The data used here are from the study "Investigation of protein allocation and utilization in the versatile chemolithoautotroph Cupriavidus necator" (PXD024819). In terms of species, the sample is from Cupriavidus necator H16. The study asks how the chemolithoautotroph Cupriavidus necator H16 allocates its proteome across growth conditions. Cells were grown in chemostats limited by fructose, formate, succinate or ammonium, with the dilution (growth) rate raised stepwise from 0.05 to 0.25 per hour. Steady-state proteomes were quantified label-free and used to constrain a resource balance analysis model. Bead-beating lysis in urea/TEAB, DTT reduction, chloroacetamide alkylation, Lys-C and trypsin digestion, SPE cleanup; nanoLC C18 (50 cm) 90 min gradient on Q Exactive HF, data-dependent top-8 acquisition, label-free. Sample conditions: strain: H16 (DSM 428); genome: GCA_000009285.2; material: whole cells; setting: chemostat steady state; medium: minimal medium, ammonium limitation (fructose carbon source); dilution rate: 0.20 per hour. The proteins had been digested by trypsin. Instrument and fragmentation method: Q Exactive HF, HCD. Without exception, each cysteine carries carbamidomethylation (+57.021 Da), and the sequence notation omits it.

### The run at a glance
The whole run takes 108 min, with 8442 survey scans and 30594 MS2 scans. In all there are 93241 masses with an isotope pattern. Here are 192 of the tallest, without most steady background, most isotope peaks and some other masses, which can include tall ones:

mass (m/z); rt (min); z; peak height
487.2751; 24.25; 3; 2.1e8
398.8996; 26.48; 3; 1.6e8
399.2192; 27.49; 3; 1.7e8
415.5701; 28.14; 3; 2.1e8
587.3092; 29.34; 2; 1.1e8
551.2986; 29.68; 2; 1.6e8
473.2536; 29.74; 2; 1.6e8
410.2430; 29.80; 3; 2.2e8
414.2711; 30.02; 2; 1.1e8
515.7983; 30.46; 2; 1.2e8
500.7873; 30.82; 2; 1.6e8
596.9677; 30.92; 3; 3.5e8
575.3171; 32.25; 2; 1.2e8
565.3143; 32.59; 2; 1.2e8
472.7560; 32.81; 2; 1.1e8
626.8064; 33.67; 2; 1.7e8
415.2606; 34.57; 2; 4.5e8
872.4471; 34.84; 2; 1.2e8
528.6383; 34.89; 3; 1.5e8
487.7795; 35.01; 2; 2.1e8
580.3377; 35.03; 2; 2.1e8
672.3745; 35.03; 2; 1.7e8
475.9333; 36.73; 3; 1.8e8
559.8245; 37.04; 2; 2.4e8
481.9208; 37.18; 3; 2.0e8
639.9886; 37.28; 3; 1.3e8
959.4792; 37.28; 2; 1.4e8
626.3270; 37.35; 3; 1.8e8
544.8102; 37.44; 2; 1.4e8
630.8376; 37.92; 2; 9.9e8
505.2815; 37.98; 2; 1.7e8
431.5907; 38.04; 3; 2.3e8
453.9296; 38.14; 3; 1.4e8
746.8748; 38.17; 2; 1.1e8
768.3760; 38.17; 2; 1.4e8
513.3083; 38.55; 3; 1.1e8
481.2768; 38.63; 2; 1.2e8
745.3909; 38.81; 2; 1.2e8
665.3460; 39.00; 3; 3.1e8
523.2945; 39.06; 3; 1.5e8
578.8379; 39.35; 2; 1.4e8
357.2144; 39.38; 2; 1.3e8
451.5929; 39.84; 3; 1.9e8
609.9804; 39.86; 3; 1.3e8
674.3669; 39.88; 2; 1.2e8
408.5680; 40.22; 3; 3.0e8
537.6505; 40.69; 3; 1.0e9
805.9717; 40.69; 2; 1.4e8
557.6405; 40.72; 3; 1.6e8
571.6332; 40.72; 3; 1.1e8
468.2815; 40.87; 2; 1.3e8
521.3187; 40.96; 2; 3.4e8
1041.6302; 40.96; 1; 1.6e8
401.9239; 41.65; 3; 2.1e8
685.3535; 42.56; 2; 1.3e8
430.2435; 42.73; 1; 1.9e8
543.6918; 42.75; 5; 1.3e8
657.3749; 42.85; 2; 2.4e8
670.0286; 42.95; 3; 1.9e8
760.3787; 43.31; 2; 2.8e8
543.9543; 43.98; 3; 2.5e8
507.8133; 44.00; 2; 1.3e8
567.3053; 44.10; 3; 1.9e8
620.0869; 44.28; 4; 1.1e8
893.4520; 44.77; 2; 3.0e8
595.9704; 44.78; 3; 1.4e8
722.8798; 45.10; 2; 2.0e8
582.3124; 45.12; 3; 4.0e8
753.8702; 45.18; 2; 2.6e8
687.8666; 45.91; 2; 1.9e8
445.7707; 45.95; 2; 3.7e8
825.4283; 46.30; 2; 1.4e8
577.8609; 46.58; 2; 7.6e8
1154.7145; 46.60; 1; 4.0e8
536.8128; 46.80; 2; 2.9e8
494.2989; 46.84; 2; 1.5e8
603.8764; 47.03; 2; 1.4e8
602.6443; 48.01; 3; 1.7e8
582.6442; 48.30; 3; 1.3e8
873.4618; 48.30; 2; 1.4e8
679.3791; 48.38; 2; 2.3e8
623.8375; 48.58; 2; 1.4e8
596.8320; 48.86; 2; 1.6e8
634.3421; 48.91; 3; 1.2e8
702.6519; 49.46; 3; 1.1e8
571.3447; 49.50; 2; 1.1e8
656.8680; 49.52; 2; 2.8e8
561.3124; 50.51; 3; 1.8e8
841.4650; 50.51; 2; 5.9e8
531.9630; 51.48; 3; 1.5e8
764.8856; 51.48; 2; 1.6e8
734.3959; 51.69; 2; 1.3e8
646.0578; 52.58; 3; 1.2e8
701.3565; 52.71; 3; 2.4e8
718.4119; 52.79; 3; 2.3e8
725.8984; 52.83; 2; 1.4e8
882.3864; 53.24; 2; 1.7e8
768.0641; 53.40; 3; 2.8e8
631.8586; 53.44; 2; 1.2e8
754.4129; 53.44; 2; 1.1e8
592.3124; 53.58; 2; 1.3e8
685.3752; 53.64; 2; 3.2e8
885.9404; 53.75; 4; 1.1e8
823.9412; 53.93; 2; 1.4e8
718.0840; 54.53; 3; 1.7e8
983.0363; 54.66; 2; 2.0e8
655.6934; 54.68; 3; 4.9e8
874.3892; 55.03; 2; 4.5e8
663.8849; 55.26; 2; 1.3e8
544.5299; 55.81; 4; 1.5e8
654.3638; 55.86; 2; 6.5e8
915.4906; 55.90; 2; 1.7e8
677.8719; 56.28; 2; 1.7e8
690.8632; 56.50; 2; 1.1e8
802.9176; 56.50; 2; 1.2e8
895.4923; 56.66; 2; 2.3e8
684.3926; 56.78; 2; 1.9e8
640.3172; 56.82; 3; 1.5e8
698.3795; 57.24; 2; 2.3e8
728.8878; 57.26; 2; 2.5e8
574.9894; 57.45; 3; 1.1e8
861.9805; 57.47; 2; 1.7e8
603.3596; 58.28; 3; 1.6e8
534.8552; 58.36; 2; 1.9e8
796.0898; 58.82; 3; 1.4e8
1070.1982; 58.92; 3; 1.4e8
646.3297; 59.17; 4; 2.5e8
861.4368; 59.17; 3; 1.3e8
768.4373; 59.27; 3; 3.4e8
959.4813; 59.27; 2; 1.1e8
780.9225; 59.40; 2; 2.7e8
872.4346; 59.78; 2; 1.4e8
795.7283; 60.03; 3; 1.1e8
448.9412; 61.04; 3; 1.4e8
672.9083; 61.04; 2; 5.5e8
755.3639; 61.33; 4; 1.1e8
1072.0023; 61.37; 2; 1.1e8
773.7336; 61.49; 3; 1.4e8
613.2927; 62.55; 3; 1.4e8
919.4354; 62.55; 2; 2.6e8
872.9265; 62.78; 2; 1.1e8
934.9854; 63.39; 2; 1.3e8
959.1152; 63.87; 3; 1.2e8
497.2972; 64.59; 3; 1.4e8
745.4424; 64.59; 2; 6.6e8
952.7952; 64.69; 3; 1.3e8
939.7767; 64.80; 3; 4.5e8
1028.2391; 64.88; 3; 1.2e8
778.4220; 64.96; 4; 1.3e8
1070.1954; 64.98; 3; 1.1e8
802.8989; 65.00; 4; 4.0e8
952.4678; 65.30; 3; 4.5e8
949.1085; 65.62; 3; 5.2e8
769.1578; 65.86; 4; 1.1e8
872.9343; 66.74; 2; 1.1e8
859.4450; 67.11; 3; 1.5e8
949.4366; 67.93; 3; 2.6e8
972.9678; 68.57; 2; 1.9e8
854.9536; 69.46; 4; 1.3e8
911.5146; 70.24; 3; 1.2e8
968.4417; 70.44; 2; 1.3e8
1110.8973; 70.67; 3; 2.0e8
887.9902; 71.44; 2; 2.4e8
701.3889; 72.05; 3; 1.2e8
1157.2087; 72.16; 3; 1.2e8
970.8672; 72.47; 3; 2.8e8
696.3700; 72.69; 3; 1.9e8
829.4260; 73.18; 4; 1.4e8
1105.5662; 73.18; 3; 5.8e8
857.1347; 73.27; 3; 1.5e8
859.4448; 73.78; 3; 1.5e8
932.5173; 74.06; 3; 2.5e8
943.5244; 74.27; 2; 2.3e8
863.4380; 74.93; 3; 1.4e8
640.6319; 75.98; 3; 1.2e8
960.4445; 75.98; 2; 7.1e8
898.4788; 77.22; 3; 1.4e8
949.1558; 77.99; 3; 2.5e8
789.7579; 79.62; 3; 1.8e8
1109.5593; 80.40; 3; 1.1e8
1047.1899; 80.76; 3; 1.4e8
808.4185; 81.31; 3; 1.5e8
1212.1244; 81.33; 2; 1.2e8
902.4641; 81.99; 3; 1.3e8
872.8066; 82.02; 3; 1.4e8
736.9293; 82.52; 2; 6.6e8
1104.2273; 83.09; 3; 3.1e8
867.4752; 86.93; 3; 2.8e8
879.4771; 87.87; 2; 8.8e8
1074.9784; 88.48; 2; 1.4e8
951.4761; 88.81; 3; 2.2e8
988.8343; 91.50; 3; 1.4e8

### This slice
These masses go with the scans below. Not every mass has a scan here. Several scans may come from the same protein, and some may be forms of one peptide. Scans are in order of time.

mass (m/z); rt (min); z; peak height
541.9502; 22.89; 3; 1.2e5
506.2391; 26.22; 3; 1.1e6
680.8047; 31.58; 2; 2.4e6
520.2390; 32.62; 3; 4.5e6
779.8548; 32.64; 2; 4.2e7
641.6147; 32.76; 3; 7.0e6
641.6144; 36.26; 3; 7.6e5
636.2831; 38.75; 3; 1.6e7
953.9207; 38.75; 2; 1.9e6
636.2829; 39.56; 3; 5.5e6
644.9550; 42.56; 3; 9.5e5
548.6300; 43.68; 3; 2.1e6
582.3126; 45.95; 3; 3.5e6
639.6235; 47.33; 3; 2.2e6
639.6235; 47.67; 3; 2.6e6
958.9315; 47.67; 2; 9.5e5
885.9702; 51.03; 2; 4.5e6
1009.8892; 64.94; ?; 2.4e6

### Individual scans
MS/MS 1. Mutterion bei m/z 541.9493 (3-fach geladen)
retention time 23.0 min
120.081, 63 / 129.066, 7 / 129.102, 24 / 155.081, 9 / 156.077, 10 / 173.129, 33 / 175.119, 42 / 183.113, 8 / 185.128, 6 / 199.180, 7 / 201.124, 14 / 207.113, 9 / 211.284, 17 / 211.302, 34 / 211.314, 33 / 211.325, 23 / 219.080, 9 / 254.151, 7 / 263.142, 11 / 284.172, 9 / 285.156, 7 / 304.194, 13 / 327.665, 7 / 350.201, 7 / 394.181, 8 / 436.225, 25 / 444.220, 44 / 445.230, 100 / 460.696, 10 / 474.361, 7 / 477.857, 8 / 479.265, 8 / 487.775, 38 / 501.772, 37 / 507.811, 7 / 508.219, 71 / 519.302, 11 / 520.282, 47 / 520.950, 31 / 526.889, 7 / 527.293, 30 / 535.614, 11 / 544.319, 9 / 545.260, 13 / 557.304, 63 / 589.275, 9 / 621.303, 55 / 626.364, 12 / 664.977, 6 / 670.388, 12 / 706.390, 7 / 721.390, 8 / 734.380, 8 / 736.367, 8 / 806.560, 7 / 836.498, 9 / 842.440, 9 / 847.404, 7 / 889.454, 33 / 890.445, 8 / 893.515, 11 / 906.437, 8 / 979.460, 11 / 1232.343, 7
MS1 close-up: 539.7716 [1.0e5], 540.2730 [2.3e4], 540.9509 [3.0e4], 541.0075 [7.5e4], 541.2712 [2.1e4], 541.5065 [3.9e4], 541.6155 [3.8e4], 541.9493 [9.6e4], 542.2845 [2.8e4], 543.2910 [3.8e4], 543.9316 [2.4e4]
Fragment ions: 120.08 immonium F; 175.12 y1; 207.11 a2; 350.20 b6-H2O 2+; 436.23 b8-H2O 2+; 444.22 y4-CH4SO; 445.23 b8 2+; 501.77 b9 2+; 508.22 y4; 519.30 b4; 520.28 prec-CH4SO 3+; 535.61 prec-H2O 3+; 557.30 y5-CH4SO; 621.30 y5; 670.39 y6-CH4SO; 734.38 y6; 842.44 y8-CH4SO; 889.45 b8; 906.44 y8
Possible peptides:
* FSRKPTGDILAM[Oxidation]DR at M+1 (strong, 90%)
Protein: Fructose-bisphosphate aldolase, chromosomal (cbbAC, Q59100)

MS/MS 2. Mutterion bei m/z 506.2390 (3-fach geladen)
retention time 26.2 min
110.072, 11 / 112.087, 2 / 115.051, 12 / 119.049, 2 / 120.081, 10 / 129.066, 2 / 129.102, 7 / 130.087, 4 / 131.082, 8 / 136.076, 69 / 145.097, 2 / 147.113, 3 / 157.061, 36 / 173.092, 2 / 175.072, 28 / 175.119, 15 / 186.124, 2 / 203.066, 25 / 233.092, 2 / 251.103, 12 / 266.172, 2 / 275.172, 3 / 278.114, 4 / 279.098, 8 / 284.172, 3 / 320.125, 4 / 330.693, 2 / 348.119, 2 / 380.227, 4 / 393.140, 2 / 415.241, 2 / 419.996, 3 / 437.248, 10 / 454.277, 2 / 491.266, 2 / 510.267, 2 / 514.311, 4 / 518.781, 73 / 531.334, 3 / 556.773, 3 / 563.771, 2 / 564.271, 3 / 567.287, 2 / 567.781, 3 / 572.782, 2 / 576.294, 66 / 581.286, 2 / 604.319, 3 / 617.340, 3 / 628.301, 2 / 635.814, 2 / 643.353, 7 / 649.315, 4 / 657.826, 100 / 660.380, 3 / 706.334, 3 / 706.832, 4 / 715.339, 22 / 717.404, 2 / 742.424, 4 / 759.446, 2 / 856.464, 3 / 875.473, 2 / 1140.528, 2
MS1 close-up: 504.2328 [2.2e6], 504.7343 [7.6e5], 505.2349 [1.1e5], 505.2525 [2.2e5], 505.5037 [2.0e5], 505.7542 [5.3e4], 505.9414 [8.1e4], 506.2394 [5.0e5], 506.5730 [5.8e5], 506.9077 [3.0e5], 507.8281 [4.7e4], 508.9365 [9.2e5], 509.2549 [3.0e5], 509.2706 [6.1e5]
Fragment ions: 112.09 immonium R-NH3; 136.08 immonium Y; 175.07 a2; 175.12 y1; 203.07 b2; 251.10 internal DY-CO; 266.17 y4 2+; 278.11 internal YN; 279.10 internal DY; 330.69 y5 2+; 348.12 b3-H2O; 380.23 y6 2+; 393.14 internal DYN; 415.24 y3-NH3; 437.25 y7 2+; 510.27 y8-NH3 2+; 514.31 y4-NH3; 518.78 y8 2+; 531.33 y4; 567.29 y9-H2O 2+; 567.78 y9-NH3 2+; 576.29 y9 2+; 643.35 y5-NH3; 649.32 y10-NH3 2+; 657.83 y10 2+; 660.38 y5; 706.33 y11-H2O 2+; 706.83 y11-NH3 2+; 715.34 y11 2+; 742.42 y6-NH3; 759.45 y6; 856.46 y7-NH3
Possible peptides:
* SDYDYNVEVTRR (very strong, 99%)
Protein: Fructose-bisphosphate aldolase, chromosomal (cbbAC, Q59100)

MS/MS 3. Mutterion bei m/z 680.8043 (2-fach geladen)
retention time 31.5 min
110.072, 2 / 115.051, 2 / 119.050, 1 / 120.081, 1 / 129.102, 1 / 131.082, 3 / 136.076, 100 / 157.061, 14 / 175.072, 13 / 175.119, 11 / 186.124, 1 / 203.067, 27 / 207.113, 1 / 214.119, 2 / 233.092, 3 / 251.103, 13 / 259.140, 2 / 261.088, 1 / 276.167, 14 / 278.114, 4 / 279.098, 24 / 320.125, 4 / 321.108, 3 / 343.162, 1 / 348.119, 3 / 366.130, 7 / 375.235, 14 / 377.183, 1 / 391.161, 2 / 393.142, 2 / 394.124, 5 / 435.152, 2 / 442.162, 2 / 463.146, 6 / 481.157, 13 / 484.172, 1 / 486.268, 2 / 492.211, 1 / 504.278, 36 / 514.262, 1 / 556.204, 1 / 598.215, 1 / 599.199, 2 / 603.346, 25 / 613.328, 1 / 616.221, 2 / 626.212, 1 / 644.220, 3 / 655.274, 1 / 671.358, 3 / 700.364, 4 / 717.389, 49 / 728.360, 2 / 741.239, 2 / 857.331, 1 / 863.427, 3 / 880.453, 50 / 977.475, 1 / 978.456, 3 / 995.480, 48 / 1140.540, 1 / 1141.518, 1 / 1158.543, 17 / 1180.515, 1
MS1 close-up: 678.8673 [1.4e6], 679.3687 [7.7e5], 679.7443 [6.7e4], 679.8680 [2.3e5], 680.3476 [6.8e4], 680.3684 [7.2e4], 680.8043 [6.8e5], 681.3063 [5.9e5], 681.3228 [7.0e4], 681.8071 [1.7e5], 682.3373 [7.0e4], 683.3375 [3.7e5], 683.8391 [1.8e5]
Relative to scan 2, this peptide measures about 156.10 Da lighter. Recurring here: scan 2's b2 and y1. Shifted by that mass: scan 2's y4 to 375.24 (y3 here), y5 to 504.28 (y4 here), y6 to 603.35 (y5 here).
Fragment ions: 136.08 immonium Y; 175.07 a2; 175.12 y1; 186.12 internal NV-CO; 203.07 b2; 214.12 internal NV; 251.10 internal DY-CO; 259.14 y2-NH3; 276.17 y2; 278.11 internal YN; 279.10 internal DY; 343.16 internal NVE; 348.12 b3-H2O; 366.13 b3; 375.24 y3; 377.18 internal YNV; 393.14 internal DYN; 394.12 internal DYD; 442.16 internal YDY; 463.15 b4-H2O; 481.16 b4; 486.27 y4-H2O; 492.21 internal DYNV; 504.28 y4; 556.20 internal YDYN; 603.35 y5; 616.22 a5; 626.21 b5-H2O; 644.22 b5; 700.36 y6-NH3; 717.39 y6; 741.24 b6-NH3; 857.33 b7; 863.43 y7-NH3; 880.45 y7; 977.48 y8-H2O; 978.46 y8-NH3; 995.48 y8; 1140.54 y9-H2O; 1141.52 y9-NH3; 1158.54 y9
Possible peptides:
* SDYDYNVEVTR (very strong, 99%)
Protein: Fructose-bisphosphate aldolase, chromosomal (cbbAC, Q59100)

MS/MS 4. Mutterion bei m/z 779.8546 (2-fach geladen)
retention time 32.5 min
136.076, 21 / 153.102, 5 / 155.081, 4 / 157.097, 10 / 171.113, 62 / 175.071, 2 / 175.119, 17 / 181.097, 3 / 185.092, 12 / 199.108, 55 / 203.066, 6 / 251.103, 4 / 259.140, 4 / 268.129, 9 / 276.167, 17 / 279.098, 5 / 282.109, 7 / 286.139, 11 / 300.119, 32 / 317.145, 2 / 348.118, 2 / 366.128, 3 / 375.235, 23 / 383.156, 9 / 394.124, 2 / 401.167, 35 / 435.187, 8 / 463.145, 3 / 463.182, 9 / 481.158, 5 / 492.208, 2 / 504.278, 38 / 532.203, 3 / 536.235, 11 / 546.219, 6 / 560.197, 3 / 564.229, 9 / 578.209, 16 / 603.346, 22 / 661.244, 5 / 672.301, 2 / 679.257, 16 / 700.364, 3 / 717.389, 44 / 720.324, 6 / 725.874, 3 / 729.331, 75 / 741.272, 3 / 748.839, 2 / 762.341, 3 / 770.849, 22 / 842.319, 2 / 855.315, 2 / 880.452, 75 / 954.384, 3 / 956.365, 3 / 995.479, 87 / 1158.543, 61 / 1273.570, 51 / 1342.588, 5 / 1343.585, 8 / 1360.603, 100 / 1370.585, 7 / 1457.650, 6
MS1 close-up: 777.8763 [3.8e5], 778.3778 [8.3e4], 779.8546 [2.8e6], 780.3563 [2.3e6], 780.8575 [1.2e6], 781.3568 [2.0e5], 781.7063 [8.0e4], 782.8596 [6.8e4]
Relative to scan 3, the neutral mass is about 198.10 Da heavier. The peaks in common include that scan's y2, y3, y4, y5, y6, y7, y8 and y9. Moved by the same mass: that scan's b2 to 401.17 (b4 here), b3 to 564.23 (b5 here), b4 to 679.26 (b6 here), b5 to 842.32 (b7 here).
Fragment ions: 136.08 immonium Y; 157.10 internal PS-CO; 171.11 a2; 175.07 internal SD-CO; 175.12 y1; 181.10 b2-H2O; 185.09 internal PS; 199.11 b2; 203.07 internal SD; 251.10 internal DY-CO; 259.14 y2-NH3; 268.13 b3-H2O; 276.17 y2; 279.10 internal DY; 282.11 internal PSD-H2O; 286.14 b3; 300.12 internal PSD; 348.12 internal SDY-H2O; 366.13 internal SDY; 375.24 y3; 383.16 b4-H2O; 394.12 internal DYD; 401.17 b4; 463.18 internal PSDY; 481.16 internal SDYD; 492.21 internal DYNV; 504.28 y4; 536.24 a5; 546.22 b5-H2O; 564.23 b5; 578.21 internal PSDYD; 603.35 y5; 661.24 b6-H2O; 679.26 b6; 700.36 y6-NH3; 717.39 y6; 720.32 y12-H2O 2+; 729.33 y12 2+; 741.27 internal PSDYDY; 770.85 prec-H2O 2+; 842.32 b7; 880.45 y7; 956.37 b8; 995.48 y8; 1158.54 y9; 1273.57 y10; 1342.59 y11-H2O; 1343.59 y11-NH3; 1360.60 y11; 1457.65 y12
Possible peptides:
* TPSDYDYNVEVTR (very strong, 99%)
Protein: Fructose-bisphosphate aldolase, chromosomal (cbbAC, Q59100)

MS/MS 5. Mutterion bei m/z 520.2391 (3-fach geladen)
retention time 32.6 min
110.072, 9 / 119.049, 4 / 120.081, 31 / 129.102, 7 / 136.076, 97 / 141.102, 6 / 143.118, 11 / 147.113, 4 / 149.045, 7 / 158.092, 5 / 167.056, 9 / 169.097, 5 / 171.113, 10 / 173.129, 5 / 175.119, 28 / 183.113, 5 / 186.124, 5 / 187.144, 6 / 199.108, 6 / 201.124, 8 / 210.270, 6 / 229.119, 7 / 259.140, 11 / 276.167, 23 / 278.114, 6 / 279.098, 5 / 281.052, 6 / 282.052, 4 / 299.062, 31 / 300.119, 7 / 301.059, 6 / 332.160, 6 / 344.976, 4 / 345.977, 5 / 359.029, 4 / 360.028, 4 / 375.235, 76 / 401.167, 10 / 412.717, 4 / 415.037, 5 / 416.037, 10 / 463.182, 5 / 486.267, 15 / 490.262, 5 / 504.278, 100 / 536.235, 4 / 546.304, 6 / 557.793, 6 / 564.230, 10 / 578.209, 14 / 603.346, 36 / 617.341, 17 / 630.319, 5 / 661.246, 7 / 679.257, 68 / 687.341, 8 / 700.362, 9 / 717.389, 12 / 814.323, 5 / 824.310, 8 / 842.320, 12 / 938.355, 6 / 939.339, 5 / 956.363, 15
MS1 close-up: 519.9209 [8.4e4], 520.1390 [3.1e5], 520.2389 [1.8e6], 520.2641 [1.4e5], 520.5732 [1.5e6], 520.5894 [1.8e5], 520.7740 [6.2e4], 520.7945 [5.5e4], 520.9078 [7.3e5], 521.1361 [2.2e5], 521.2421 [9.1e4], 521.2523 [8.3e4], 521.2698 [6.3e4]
The same neutral mass as scan 4, at another charge and at about the same time. The peaks in common include that scan's b7, b8, y1, y2, y3, y4, y5 and y6.
Fragment ions: 136.08 immonium Y; 158.09 y1-NH3; 171.11 a2; 173.13 internal VT-CO; 175.12 y1; 183.11 internal VT-H2O; 199.11 b2; 201.12 internal VT; 229.12 internal VE; 259.14 y2-NH3; 276.17 y2; 278.11 internal YN; 279.10 internal DY; 300.12 internal PSD; 375.24 y3; 401.17 b4; 463.18 internal PSDY; 486.27 y4-H2O; 504.28 y4; 536.24 a5; 564.23 b5; 578.21 internal PSDYD; 603.35 y5; 661.25 b6-H2O; 679.26 b6; 700.36 y6-NH3; 717.39 y6; 814.32 a7; 824.31 b7-H2O; 842.32 b7; 938.36 b8-H2O; 939.34 b8-NH3; 956.36 b8
Possible peptides:
* TPSDYDYNVEVTR (very strong, 98%)
Protein: Fructose-bisphosphate aldolase, chromosomal (cbbAC, Q59100)

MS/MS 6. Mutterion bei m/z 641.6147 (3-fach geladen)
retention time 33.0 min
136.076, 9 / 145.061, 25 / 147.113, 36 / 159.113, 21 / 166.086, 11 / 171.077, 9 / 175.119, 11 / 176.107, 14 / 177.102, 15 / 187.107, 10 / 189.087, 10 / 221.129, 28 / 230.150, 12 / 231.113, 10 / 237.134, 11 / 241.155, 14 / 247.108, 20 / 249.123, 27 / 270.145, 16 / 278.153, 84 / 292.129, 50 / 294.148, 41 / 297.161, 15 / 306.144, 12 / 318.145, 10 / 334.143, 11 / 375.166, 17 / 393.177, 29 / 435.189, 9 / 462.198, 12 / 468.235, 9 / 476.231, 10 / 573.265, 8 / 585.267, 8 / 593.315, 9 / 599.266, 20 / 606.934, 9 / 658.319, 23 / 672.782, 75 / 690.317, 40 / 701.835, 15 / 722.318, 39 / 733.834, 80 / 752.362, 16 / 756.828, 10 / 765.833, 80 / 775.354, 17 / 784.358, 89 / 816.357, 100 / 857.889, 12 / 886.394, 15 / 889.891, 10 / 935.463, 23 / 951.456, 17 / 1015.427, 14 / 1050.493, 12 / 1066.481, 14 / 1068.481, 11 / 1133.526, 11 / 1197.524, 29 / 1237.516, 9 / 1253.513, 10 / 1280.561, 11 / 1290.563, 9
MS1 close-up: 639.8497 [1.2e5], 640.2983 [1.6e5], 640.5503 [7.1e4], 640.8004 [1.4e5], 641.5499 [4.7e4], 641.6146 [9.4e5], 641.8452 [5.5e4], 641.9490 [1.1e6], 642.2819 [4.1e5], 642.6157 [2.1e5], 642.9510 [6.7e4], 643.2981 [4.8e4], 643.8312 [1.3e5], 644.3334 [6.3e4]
Fragment ions: 145.06 b2; 147.11 y1; 159.11 internal SV-CO; 171.08 internal TS-H2O; 187.11 internal SV; 189.09 internal TS; 221.13 internal FT-CO; 230.15 y2-CH4SO; 231.11 internal FT-H2O; 249.12 internal FT; 292.13 b3; 294.15 y2; 306.14 internal GFT; 334.14 internal SVM[Oxidation]; 375.17 b4-H2O; 393.18 b4; 435.19 internal TSVM[Oxidation]; 462.20 b5-H2O; 476.23 y8 2+; 599.27 y10 2+; 672.78 y11 2+; 690.32 y12-CH4SO 2+; 722.32 y12 2+; 733.83 y13-CH4SO 2+; 756.83 y13-H2O 2+; 765.83 y13 2+; 784.36 y14-CH4SO 2+; 816.36 y14 2+; 857.89 y15-CH4SO 2+; 889.89 y15 2+; 951.46 y8; 1066.48 y9; 1133.53 y10-CH4SO; 1197.52 y10; 1280.56 y11-CH4SO
Possible peptides:
* SGFTSVM[Oxidation]MDGSLREDM[Oxidation]K (strong, 95%)
Protein: Fructose-bisphosphate aldolase, chromosomal (cbbAC, Q59100) (or a close relative)

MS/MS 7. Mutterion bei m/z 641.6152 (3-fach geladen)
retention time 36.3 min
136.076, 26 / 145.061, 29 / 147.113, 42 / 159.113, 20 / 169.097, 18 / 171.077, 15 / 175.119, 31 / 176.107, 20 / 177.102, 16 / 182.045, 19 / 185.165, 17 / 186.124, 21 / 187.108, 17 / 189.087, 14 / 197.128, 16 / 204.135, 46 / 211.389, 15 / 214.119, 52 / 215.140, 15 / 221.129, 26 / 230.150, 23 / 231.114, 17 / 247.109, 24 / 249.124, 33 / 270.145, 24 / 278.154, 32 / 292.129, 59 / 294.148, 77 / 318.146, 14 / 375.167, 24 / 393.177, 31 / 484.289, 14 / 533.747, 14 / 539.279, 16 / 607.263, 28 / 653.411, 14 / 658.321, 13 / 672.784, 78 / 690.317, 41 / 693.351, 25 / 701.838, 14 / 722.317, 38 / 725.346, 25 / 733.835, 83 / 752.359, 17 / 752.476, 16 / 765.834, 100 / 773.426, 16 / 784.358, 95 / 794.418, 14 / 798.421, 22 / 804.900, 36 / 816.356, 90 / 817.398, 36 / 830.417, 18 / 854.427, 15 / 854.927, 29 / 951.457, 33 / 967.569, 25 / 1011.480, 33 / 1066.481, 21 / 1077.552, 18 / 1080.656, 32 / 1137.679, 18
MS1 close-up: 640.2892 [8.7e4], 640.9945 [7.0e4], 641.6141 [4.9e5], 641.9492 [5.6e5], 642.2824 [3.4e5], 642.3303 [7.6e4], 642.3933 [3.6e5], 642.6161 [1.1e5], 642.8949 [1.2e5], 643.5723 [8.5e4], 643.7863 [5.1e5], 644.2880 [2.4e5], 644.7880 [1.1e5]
Same precursor as scan 6, but 3 min later. A modification may sit on another residue here, which would move the fragments between the two sites. The peaks in common include scan 6's y1, y2, y8, y9, y11 2+, y12 2+, y13 2+ and y14 2+.
Fragment ions: 145.06 b2; 147.11 y1; 230.15 y2-CH4SO; 292.13 b3; 294.15 y2; 318.15 internal SVM; 375.17 b4-H2O; 393.18 b4; 533.75 y9 2+; 607.26 y10 2+; 672.78 y11 2+; 690.32 y12-CH4SO 2+; 722.32 y12 2+; 733.84 y13-CH4SO 2+; 765.83 y13 2+; 784.36 y14-CH4SO 2+; 816.36 y14 2+; 951.46 y8; 1066.48 y9
Possible peptides:
* SGFTSVMM[Oxidation]DGSLREDM[Oxidation]K (strong, 95%)
Protein: Fructose-bisphosphate aldolase, chromosomal (cbbAC, Q59100) (or a close relative)
Further peaks fit a co-eluting peptide: GRLNVLVNTLGK, charge 2, m/z 642.39; its peaks: 204.14 y2; 653.41 b6; 752.48 b7; 967.57 b9; 1080.66 b10; 1137.68 b11

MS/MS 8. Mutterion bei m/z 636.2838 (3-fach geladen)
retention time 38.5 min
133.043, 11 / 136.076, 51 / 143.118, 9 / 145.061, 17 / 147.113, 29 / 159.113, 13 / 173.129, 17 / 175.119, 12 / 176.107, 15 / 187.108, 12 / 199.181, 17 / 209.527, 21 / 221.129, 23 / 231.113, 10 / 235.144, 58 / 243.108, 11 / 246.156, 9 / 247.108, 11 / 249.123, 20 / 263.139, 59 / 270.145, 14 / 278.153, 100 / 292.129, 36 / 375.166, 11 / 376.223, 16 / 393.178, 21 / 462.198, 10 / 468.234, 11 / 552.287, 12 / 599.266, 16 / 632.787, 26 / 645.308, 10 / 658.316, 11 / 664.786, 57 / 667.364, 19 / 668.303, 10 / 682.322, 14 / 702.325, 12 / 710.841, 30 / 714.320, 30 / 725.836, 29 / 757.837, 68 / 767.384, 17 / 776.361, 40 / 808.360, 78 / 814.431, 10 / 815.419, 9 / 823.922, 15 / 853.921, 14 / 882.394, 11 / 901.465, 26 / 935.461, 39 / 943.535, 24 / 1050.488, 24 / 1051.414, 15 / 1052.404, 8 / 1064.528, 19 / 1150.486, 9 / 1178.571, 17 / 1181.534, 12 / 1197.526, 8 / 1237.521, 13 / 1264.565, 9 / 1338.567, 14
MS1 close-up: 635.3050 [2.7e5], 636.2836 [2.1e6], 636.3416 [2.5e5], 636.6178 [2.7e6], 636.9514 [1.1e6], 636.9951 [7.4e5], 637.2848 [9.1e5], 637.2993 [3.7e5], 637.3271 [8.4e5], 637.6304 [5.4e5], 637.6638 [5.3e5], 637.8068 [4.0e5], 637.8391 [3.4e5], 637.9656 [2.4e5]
Against scan 6, the neutral mass is about 15.99 Da lighter. Shared peaks include scan 6's b2, b3, b4, y1, y10 and y10 2+. Moved by the same mass, divided by the ion's charge: scan 6's y2 to 278.15, y8 to 935.46, y8 2+ to 468.23, y9 to 1050.49, y11 2+ to 664.79.
Fragment ions: 145.06 b2; 147.11 y1; 278.15 y2; 292.13 b3; 375.17 b4-H2O; 393.18 b4; 462.20 b5-H2O; 468.23 y8 2+; 599.27 y10 2+; 632.79 y11-CH4SO 2+; 664.79 y11 2+; 682.32 y12-CH4SO 2+; 714.32 y12 2+; 757.84 b14 2+; 776.36 y14-CH4SO 2+; 808.36 y14 2+; 935.46 y8; 1050.49 y9; 1197.53 y10; 1264.57 y11-CH4SO
Possible peptides:
* SGFTSVMM[Oxidation]DGSLREDMK (strong, 90%)
* SGFTSVM[Oxidation]MDGSLREDMK (very weak, 5%)
The doubt is over which residue is modified.
Protein: Fructose-bisphosphate aldolase, chromosomal (cbbAC, Q59100) (or a close relative)

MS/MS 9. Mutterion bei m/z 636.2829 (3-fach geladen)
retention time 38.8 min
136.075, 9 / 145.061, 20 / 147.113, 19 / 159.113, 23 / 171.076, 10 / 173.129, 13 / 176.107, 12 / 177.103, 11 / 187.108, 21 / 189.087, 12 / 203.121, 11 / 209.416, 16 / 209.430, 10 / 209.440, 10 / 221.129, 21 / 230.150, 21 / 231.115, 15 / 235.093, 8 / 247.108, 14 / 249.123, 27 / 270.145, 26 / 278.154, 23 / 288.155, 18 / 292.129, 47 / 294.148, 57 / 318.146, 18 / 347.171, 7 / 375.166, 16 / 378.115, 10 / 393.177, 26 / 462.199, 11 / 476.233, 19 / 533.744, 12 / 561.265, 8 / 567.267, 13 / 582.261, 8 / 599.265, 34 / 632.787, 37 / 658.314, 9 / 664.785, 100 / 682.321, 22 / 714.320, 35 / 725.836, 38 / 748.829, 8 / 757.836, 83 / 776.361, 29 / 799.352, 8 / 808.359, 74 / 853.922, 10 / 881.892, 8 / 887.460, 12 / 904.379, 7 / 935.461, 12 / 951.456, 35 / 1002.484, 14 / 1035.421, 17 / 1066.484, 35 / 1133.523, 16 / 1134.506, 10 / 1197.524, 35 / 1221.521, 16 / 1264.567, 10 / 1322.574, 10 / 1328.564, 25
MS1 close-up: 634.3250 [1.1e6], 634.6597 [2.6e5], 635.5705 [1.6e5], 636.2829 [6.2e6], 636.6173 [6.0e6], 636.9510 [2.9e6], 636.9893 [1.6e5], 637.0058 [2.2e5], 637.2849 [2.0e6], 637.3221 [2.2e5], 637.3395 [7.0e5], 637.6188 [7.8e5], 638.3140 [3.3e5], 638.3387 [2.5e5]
The same precursor as scan 8 and at about the same time. A modification may sit on another residue here, which would move the fragments between the two sites. The peaks in common include that scan's b3, b4, y1, y10, y10 2+, y11 2+, y12 2+ and y14 2+.
Fragment ions: 145.06 b2; 147.11 y1; 159.11 internal SV-CO; 171.08 internal TS-H2O; 187.11 internal SV; 189.09 internal TS; 203.12 internal VM-CO; 221.13 internal FT-CO; 230.15 y2-CH4SO; 231.12 internal VM; 249.12 internal FT; 270.15 internal TSV-H2O; 288.16 internal TSV; 292.13 b3; 294.15 y2; 318.15 internal SVM; 375.17 b4-H2O; 378.12 internal MMD; 393.18 b4; 462.20 b5-H2O; 476.23 y8 2+; 533.74 y9 2+; 561.27 b6-H2O; 567.27 y10-CH4SO 2+; 599.27 y10 2+; 632.79 y11-CH4SO 2+; 664.79 y11 2+; 682.32 y12-CH4SO 2+; 714.32 y12 2+; 725.84 y13-CH4SO 2+; 748.83 y13-H2O 2+; 757.84 y13 2+; 776.36 y14-CH4SO 2+; 799.35 y14-H2O 2+; 808.36 y14 2+; 881.89 y15 2+; 887.46 y8-CH4SO; 951.46 y8; 1002.48 y9-CH4SO; 1066.48 y9; 1133.52 y10-CH4SO; 1197.52 y10; 1264.57 y11-CH4SO; 1328.56 y11
Possible peptides:
* SGFTSVMMDGSLREDM[Oxidation]K (very strong, 99%)
Protein: Fructose-bisphosphate aldolase, chromosomal (cbbAC, Q59100) (or a close relative)

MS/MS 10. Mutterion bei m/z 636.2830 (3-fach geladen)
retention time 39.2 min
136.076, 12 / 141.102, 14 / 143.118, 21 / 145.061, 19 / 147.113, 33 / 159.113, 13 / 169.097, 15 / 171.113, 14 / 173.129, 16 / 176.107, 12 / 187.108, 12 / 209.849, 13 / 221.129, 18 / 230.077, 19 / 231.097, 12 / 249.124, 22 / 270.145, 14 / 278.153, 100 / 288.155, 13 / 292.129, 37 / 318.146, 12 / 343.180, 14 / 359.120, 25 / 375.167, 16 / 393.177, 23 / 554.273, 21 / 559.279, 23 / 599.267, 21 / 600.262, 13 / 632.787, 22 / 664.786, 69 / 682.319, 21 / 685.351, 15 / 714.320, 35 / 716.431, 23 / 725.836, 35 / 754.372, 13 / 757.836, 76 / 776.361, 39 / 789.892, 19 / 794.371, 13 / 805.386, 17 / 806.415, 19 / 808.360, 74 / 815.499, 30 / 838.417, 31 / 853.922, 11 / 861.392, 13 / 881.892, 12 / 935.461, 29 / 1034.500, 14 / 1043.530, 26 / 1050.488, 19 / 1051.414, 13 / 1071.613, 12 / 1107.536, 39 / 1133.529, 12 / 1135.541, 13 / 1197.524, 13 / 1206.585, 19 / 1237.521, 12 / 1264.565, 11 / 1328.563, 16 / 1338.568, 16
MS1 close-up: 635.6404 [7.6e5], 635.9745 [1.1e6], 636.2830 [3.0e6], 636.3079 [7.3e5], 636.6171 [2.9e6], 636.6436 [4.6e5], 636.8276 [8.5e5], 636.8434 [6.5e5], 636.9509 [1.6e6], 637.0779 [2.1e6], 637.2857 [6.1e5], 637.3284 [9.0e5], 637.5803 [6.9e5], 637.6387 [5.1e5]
Same precursor as scan 9 and at about the same time. A modification may sit on another residue here, which would move the fragments between the two sites. Recurring here: scan 9's y1, y10, y10 2+, y11, y11 2+, y12 2+, y14 2+ and y15 2+.
Fragment ions: 145.06 b2; 147.11 y1; 159.11 internal SV-CO; 169.10 internal SV-H2O; 187.11 internal SV; 221.13 internal FT-CO; 249.12 internal FT; 270.15 internal TSV-H2O; 278.15 y2; 288.16 internal TSV; 292.13 b3; 318.15 internal SVM; 375.17 b4-H2O; 393.18 b4; 599.27 y10 2+; 632.79 y11-CH4SO 2+; 664.79 y11 2+; 682.32 y12-CH4SO 2+; 714.32 y12 2+; 757.84 b14 2+; 776.36 y14-CH4SO 2+; 808.36 y14 2+; 881.89 y15 2+; 935.46 y8; 1050.49 y9; 1133.53 y10-CH4SO; 1197.52 y10; 1264.57 y11-CH4SO; 1328.56 y11
Possible peptides:
* SGFTSVMM[Oxidation]DGSLREDMK (very strong, 99%)
Protein: Fructose-bisphosphate aldolase, chromosomal (cbbAC, Q59100) (or a close relative)

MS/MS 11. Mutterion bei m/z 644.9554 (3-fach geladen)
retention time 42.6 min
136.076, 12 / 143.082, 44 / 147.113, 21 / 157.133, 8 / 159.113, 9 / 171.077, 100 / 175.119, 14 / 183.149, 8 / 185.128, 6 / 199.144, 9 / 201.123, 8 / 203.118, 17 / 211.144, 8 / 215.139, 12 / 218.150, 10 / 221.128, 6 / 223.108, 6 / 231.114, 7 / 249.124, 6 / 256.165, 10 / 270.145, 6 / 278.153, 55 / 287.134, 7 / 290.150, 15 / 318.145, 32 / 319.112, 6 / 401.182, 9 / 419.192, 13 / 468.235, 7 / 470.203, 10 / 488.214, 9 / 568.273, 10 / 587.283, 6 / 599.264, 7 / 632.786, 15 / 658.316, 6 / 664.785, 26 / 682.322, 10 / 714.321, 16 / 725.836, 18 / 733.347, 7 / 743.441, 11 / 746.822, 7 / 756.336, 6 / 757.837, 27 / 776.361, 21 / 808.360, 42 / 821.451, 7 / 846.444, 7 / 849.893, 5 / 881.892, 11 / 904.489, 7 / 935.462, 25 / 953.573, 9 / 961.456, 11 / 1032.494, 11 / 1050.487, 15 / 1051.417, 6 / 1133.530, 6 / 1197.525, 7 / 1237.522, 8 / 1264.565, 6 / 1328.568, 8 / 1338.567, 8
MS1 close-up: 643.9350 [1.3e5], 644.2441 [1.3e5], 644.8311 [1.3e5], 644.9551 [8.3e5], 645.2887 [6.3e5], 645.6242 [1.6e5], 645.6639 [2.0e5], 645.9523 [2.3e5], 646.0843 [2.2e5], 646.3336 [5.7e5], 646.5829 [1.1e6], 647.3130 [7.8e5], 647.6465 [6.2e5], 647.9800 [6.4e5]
Relative to scan 6, the neutral mass is about 10.02 Da heavier. Shared peaks include scan 6's y1, y10 and y10 2+.
Fragment ions: 143.08 a2; 147.11 y1; 171.08 b2; 201.12 internal SL; 221.13 internal FT-CO; 231.11 internal FT-H2O; 249.12 internal FT; 278.15 y2; 290.15 a3; 318.15 b3; 401.18 b4-H2O; 419.19 b4; 468.24 y8 2+; 488.21 b5-H2O; 587.28 b6-H2O; 599.26 y10 2+; 632.79 y11-CH4SO 2+; 664.79 y11 2+; 682.32 y12-CH4SO 2+; 714.32 y12 2+; 725.84 y13-CH4SO 2+; 757.84 y13 2+; 776.36 y14-CH4SO 2+; 808.36 y14 2+; 849.89 y15-CH4SO 2+; 881.89 y15 2+; 935.46 y8; 1050.49 y9; 1133.53 y10-CH4SO; 1197.53 y10; 1237.52 b12-H2O; 1264.57 y11-CH4SO; 1328.57 y11
Possible peptides:
* [Delta:H(2)C(2)]-SGFTSVMM[Oxidation]DGSLREDMK (strong, 85%)
* something else (very weak, 15%)
Protein: Fructose-bisphosphate aldolase, chromosomal (cbbAC, Q59100) (or a close relative)

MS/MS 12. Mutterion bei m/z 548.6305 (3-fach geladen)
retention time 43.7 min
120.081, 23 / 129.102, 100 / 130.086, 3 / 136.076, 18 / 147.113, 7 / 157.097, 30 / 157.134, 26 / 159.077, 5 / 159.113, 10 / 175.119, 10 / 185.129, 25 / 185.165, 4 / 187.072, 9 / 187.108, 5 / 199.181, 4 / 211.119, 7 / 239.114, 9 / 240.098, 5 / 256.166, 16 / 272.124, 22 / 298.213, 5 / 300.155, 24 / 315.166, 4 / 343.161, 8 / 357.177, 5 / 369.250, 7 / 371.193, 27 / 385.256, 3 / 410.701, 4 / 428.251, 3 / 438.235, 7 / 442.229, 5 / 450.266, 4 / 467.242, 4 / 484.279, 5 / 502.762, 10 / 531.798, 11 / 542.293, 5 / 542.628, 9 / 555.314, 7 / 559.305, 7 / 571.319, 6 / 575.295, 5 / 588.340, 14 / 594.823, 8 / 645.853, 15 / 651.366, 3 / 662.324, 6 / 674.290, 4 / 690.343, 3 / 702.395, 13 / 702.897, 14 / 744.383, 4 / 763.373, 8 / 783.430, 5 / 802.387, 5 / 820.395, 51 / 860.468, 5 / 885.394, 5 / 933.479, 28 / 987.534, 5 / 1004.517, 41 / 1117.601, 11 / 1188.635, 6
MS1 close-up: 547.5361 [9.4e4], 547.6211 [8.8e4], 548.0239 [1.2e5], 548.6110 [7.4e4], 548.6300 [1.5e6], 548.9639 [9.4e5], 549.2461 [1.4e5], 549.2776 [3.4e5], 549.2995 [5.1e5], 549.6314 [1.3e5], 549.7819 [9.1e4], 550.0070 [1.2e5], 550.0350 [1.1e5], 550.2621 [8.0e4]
Fragment ions: 129.10 a2; 130.09 y1-NH3; 136.08 immonium Y; 147.11 y1; 157.10 b2; 157.13 internal AL-CO; 159.08 internal GT; 185.13 internal AL; 187.07 internal DA; 256.17 internal ALA; 272.12 b3; 298.21 internal LAI; 300.16 internal DAL; 315.17 a4; 343.16 b4; 369.25 internal ALAI; 371.19 internal DALA; 410.70 y8 2+; 438.24 y4; 467.24 y9 2+; 502.76 y10 2+; 542.63 prec-H2O 3+; 559.31 y11 2+; 575.30 y5; 594.82 y12 2+; 651.37 y13 2+; 662.32 y6; 763.37 y7; 802.39 y8-H2O; 820.40 y8; 933.48 y9; 1004.52 y10; 1117.60 y11; 1188.64 y12
Possible peptides:
* GVDALAIAIGTSHGAYK (very strong, 99%)
Protein: Fructose-bisphosphate aldolase, chromosomal (cbbAC, Q59100) (or a close relative)

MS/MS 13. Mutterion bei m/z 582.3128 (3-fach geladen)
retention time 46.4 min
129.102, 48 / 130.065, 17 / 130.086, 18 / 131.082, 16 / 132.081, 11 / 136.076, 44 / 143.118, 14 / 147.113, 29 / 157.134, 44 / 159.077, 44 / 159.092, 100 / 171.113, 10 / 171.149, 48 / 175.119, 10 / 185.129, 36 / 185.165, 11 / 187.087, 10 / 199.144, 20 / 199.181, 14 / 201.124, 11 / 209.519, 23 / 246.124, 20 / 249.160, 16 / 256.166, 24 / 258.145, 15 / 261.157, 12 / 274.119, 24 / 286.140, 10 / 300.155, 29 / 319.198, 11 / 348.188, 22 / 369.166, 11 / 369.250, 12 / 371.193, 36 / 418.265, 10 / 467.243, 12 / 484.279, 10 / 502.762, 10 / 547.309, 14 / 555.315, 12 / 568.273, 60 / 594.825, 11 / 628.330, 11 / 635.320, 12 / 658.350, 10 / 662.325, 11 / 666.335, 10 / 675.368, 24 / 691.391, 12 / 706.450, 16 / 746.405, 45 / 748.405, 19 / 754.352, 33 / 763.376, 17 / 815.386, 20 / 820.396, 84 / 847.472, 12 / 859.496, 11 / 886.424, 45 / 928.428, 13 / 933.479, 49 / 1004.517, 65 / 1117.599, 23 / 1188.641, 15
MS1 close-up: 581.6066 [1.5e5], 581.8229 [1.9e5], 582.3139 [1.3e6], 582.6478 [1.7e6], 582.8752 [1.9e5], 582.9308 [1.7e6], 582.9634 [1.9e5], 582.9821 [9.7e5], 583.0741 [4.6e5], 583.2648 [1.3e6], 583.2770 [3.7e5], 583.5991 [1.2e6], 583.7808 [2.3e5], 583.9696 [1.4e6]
Relative to scan 12, this peptide measures about 101.05 Da heavier. The peaks in common include that scan's y8, y9, y9 2+, y10, y10 2+, y11, y12 and y12 2+. Shifted by that mass: scan 12's b2 to 258.15 (b3 here).
Fragment ions: 129.10 y1-H2O; 130.09 y1-NH3; 131.08 a2; 136.08 immonium Y; 147.11 y1; 159.08 b2; 256.17 internal ALA; 258.15 b3; 286.14 internal VDA; 300.16 internal DAL; 369.25 internal ALAI; 371.19 internal DALA; 467.24 y9 2+; 502.76 y10 2+; 594.83 y12 2+; 628.33 b7; 662.33 y6; 763.38 y7; 820.40 y8; 933.48 y9; 1004.52 y10; 1117.60 y11; 1188.64 y12
Possible peptides:
* TGVDALAIAIGTSHGAYK (very strong, 99%)
Protein: Fructose-bisphosphate aldolase, chromosomal (cbbAC, Q59100) (or a close relative)
Further peaks fit a co-eluting peptide: VVSWYDNEWGYSNK, charge 3, m/z 582.93; its peaks: 199.14 b2; 261.16 y2; 348.19 y3; 568.27 y5; 635.32 b5; 754.35 y6

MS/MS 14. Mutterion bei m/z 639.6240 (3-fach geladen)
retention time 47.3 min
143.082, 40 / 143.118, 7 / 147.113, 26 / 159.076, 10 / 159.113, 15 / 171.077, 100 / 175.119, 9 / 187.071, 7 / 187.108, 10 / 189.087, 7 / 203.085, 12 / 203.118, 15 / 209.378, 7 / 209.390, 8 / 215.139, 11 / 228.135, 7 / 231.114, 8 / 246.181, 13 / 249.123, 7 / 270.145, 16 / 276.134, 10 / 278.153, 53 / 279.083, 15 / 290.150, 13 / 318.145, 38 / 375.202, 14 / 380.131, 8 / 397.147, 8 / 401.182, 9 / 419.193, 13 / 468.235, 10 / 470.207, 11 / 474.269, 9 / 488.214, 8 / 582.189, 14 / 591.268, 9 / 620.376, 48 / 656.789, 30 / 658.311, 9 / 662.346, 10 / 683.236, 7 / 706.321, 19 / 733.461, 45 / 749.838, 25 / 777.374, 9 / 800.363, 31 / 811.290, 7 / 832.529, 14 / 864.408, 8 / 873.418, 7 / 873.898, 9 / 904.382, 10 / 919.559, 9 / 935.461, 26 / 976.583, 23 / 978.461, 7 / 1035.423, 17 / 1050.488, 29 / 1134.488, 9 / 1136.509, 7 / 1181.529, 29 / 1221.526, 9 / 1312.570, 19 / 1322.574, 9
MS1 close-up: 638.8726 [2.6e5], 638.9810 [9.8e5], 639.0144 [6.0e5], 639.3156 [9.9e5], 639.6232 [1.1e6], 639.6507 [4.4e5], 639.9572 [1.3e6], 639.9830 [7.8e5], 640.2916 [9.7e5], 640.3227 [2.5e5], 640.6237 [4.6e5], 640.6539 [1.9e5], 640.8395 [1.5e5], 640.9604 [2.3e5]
Against scan 11, this peptide measures about 15.99 Da lighter. Shared peaks include that scan's b2, b3, b4, y1, y2, y8, y8 2+ and y9. Shifted by that mass, divided by the ion's charge: that scan's y10 to 1181.53, y10 2+ to 591.27, y11 to 1312.57, y11 2+ to 656.79, y12 2+ to 706.32.
Fragment ions: 143.08 a2; 147.11 y1; 159.11 internal SV-CO; 171.08 b2; 187.11 internal SV; 189.09 internal TS; 231.11 internal FT-H2O; 249.12 internal FT; 278.15 y2; 290.15 a3; 318.15 b3; 401.18 b4-H2O; 419.19 b4; 468.24 y8 2+; 488.21 b5-H2O; 591.27 y10 2+; 656.79 y11 2+; 706.32 y12 2+; 749.84 y13 2+; 800.36 y14 2+; 873.90 y15 2+; 935.46 y8; 1050.49 y9; 1181.53 y10; 1221.53 b12-H2O; 1312.57 y11
Possible peptides:
* [Delta:H(2)C(2)]-SGFTSVMMDGSLREDMK (strong, 85%)
* something else (very weak, 15%)
Protein: Fructose-bisphosphate aldolase, chromosomal (cbbAC, Q59100) (or a close relative)

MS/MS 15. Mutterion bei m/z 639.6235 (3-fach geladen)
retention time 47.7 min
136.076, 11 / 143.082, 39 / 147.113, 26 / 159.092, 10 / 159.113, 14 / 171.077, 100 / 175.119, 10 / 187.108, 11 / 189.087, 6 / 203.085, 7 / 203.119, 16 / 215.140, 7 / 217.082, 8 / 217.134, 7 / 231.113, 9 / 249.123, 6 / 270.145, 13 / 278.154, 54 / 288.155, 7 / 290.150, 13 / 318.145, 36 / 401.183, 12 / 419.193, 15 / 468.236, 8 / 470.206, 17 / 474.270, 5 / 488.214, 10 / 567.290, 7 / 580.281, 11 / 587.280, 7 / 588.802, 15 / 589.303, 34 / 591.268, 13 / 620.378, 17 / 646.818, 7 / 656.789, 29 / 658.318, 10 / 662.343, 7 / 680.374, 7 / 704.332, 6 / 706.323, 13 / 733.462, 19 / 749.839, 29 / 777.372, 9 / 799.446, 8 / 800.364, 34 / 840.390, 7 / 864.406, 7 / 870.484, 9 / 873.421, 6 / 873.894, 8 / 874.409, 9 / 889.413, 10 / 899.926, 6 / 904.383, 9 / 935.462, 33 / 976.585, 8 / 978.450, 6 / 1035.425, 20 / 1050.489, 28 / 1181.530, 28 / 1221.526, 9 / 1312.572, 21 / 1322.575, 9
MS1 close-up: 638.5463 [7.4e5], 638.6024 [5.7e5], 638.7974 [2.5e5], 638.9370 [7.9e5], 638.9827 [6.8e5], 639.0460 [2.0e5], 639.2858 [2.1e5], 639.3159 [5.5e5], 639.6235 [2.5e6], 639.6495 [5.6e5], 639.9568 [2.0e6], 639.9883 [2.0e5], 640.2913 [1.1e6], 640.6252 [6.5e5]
The same precursor as scan 14 and at about the same time. Shared peaks include scan 14's y10, y10 2+, y11, y11 2+, y12 2+, y13 2+, y14 2+ and y15 2+.
Fragment ions: 143.08 a2; 147.11 y1; 159.11 internal SV-CO; 171.08 b2; 187.11 internal SV; 189.09 internal TS; 231.11 internal FT-H2O; 249.12 internal FT; 270.15 internal TSV-H2O; 278.15 y2; 288.16 internal TSV; 290.15 a3; 318.15 b3; 401.18 b4-H2O; 419.19 b4; 468.24 y8 2+; 488.21 b5-H2O; 587.28 b6-H2O; 591.27 y10 2+; 656.79 y11 2+; 706.32 y12 2+; 749.84 y13 2+; 800.36 y14 2+; 873.89 y15 2+; 935.46 y8; 1050.49 y9; 1181.53 y10; 1221.53 b12-H2O; 1312.57 y11
Possible peptides:
* [Delta:H(2)C(2)]-SGFTSVMMDGSLREDMK (strong, 90%)
Protein: Fructose-bisphosphate aldolase, chromosomal (cbbAC, Q59100) (or a close relative)

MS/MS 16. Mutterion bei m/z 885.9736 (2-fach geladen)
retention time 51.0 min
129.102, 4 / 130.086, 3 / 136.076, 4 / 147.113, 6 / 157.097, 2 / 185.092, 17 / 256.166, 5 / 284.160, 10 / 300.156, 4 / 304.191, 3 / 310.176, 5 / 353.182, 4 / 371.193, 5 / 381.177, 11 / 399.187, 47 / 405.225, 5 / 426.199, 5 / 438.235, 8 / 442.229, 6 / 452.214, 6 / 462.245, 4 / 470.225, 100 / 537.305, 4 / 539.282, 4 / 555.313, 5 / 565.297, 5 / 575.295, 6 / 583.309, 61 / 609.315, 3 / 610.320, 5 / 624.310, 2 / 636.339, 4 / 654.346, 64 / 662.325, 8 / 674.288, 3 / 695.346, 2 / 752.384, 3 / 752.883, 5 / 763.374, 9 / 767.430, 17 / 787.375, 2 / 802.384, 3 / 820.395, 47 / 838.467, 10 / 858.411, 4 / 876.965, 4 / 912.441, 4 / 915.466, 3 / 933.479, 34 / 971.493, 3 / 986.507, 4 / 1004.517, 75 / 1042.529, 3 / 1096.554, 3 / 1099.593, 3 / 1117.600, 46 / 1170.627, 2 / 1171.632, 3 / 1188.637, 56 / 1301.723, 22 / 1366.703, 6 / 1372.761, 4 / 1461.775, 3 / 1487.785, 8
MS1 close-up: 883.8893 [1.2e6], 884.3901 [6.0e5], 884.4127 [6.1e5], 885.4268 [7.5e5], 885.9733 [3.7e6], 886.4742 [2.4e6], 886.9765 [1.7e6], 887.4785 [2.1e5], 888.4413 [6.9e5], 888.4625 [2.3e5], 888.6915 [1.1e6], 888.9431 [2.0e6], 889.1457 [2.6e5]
Against scan 13, this peptide measures about 26.02 Da heavier. Recurring here: scan 13's y1, y6, y7, y8, y9, y10, y11 and y12. Shifted by that mass: scan 13's b2 to 185.09, b3 to 284.16, b7 to 654.35.
Fragment ions: 129.10 y1-H2O; 130.09 y1-NH3; 136.08 immonium Y; 147.11 y1; 157.10 a2; 185.09 b2; 256.17 a3; 284.16 b3; 300.16 internal DAL; 310.18 y2; 371.19 a4; 381.18 b4-H2O; 399.19 b4; 438.24 y4; 442.23 a5; 452.21 b5-H2O; 470.23 b5; 555.31 a6; 565.30 b6-H2O; 575.30 y5; 583.31 b6; 636.34 b7-H2O; 654.35 b7; 662.33 y6; 763.37 y7; 767.43 b8; 802.38 y8-H2O; 820.40 y8; 838.47 b9; 876.97 prec-H2O 2+; 915.47 y9-H2O; 933.48 y9; 986.51 y10-H2O; 1004.52 y10; 1099.59 y11-H2O; 1117.60 y11; 1170.63 y12-H2O; 1171.63 y12-H2O M+1; 1188.64 y12; 1301.72 y13; 1372.76 y14; 1461.78 b16; 1487.79 y15
Possible peptides:
* [Delta:H(2)C(2)]-TGVDALAIAIGTSHGAYK (strong, 90%)
Protein: Fructose-bisphosphate aldolase, chromosomal (cbbAC, Q59100) (or a close relative)

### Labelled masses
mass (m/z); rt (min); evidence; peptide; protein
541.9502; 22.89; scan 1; FSRKPTGDILAM[Oxidation]DR at M+1; cbbAC
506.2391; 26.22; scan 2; SDYDYNVEVTRR; cbbAC
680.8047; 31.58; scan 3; SDYDYNVEVTR; cbbAC
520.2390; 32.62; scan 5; TPSDYDYNVEVTR; cbbAC
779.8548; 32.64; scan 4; TPSDYDYNVEVTR; cbbAC
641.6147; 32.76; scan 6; SGFTSVM[Oxidation]MDGSLREDM[Oxidation]K; cbbAC (or a close relative)
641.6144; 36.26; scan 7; SGFTSVMM[Oxidation]DGSLREDM[Oxidation]K; cbbAC (or a close relative)
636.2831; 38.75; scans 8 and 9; SGFTSVMMDGSLREDM[Oxidation]K; cbbAC (or a close relative)
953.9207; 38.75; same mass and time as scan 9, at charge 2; SGFTSVMMDGSLREDM[Oxidation]K; cbbAC (or a close relative)
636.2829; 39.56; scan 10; SGFTSVMM[Oxidation]DGSLREDMK; cbbAC (or a close relative)
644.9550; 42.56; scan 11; [Delta:H(2)C(2)]-SGFTSVMM[Oxidation]DGSLREDMK; cbbAC (or a close relative)
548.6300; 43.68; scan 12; GVDALAIAIGTSHGAYK; cbbAC (or a close relative)
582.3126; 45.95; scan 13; TGVDALAIAIGTSHGAYK; cbbAC (or a close relative)
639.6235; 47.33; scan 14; [Delta:H(2)C(2)]-SGFTSVMMDGSLREDMK; cbbAC (or a close relative)
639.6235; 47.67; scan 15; [Delta:H(2)C(2)]-SGFTSVMMDGSLREDMK; cbbAC (or a close relative)
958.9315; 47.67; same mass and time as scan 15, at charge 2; [Delta:H(2)C(2)]-SGFTSVMMDGSLREDMK; cbbAC (or a close relative)
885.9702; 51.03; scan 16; [Delta:H(2)C(2)]-TGVDALAIAIGTSHGAYK; cbbAC (or a close relative)
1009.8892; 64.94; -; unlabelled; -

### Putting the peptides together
- Scans 1, 2, 3, 4, 5, 6, 7, 8, 9, 10, 11, 12, 13, 14, 15 and 16: 7 peptides of Fructose-bisphosphate aldolase, chromosomal (cbbAC, Q59100). These scans cover residues 97-127 and 185-216 of its 345 residues. 3 of the peptides could also come from a close relative.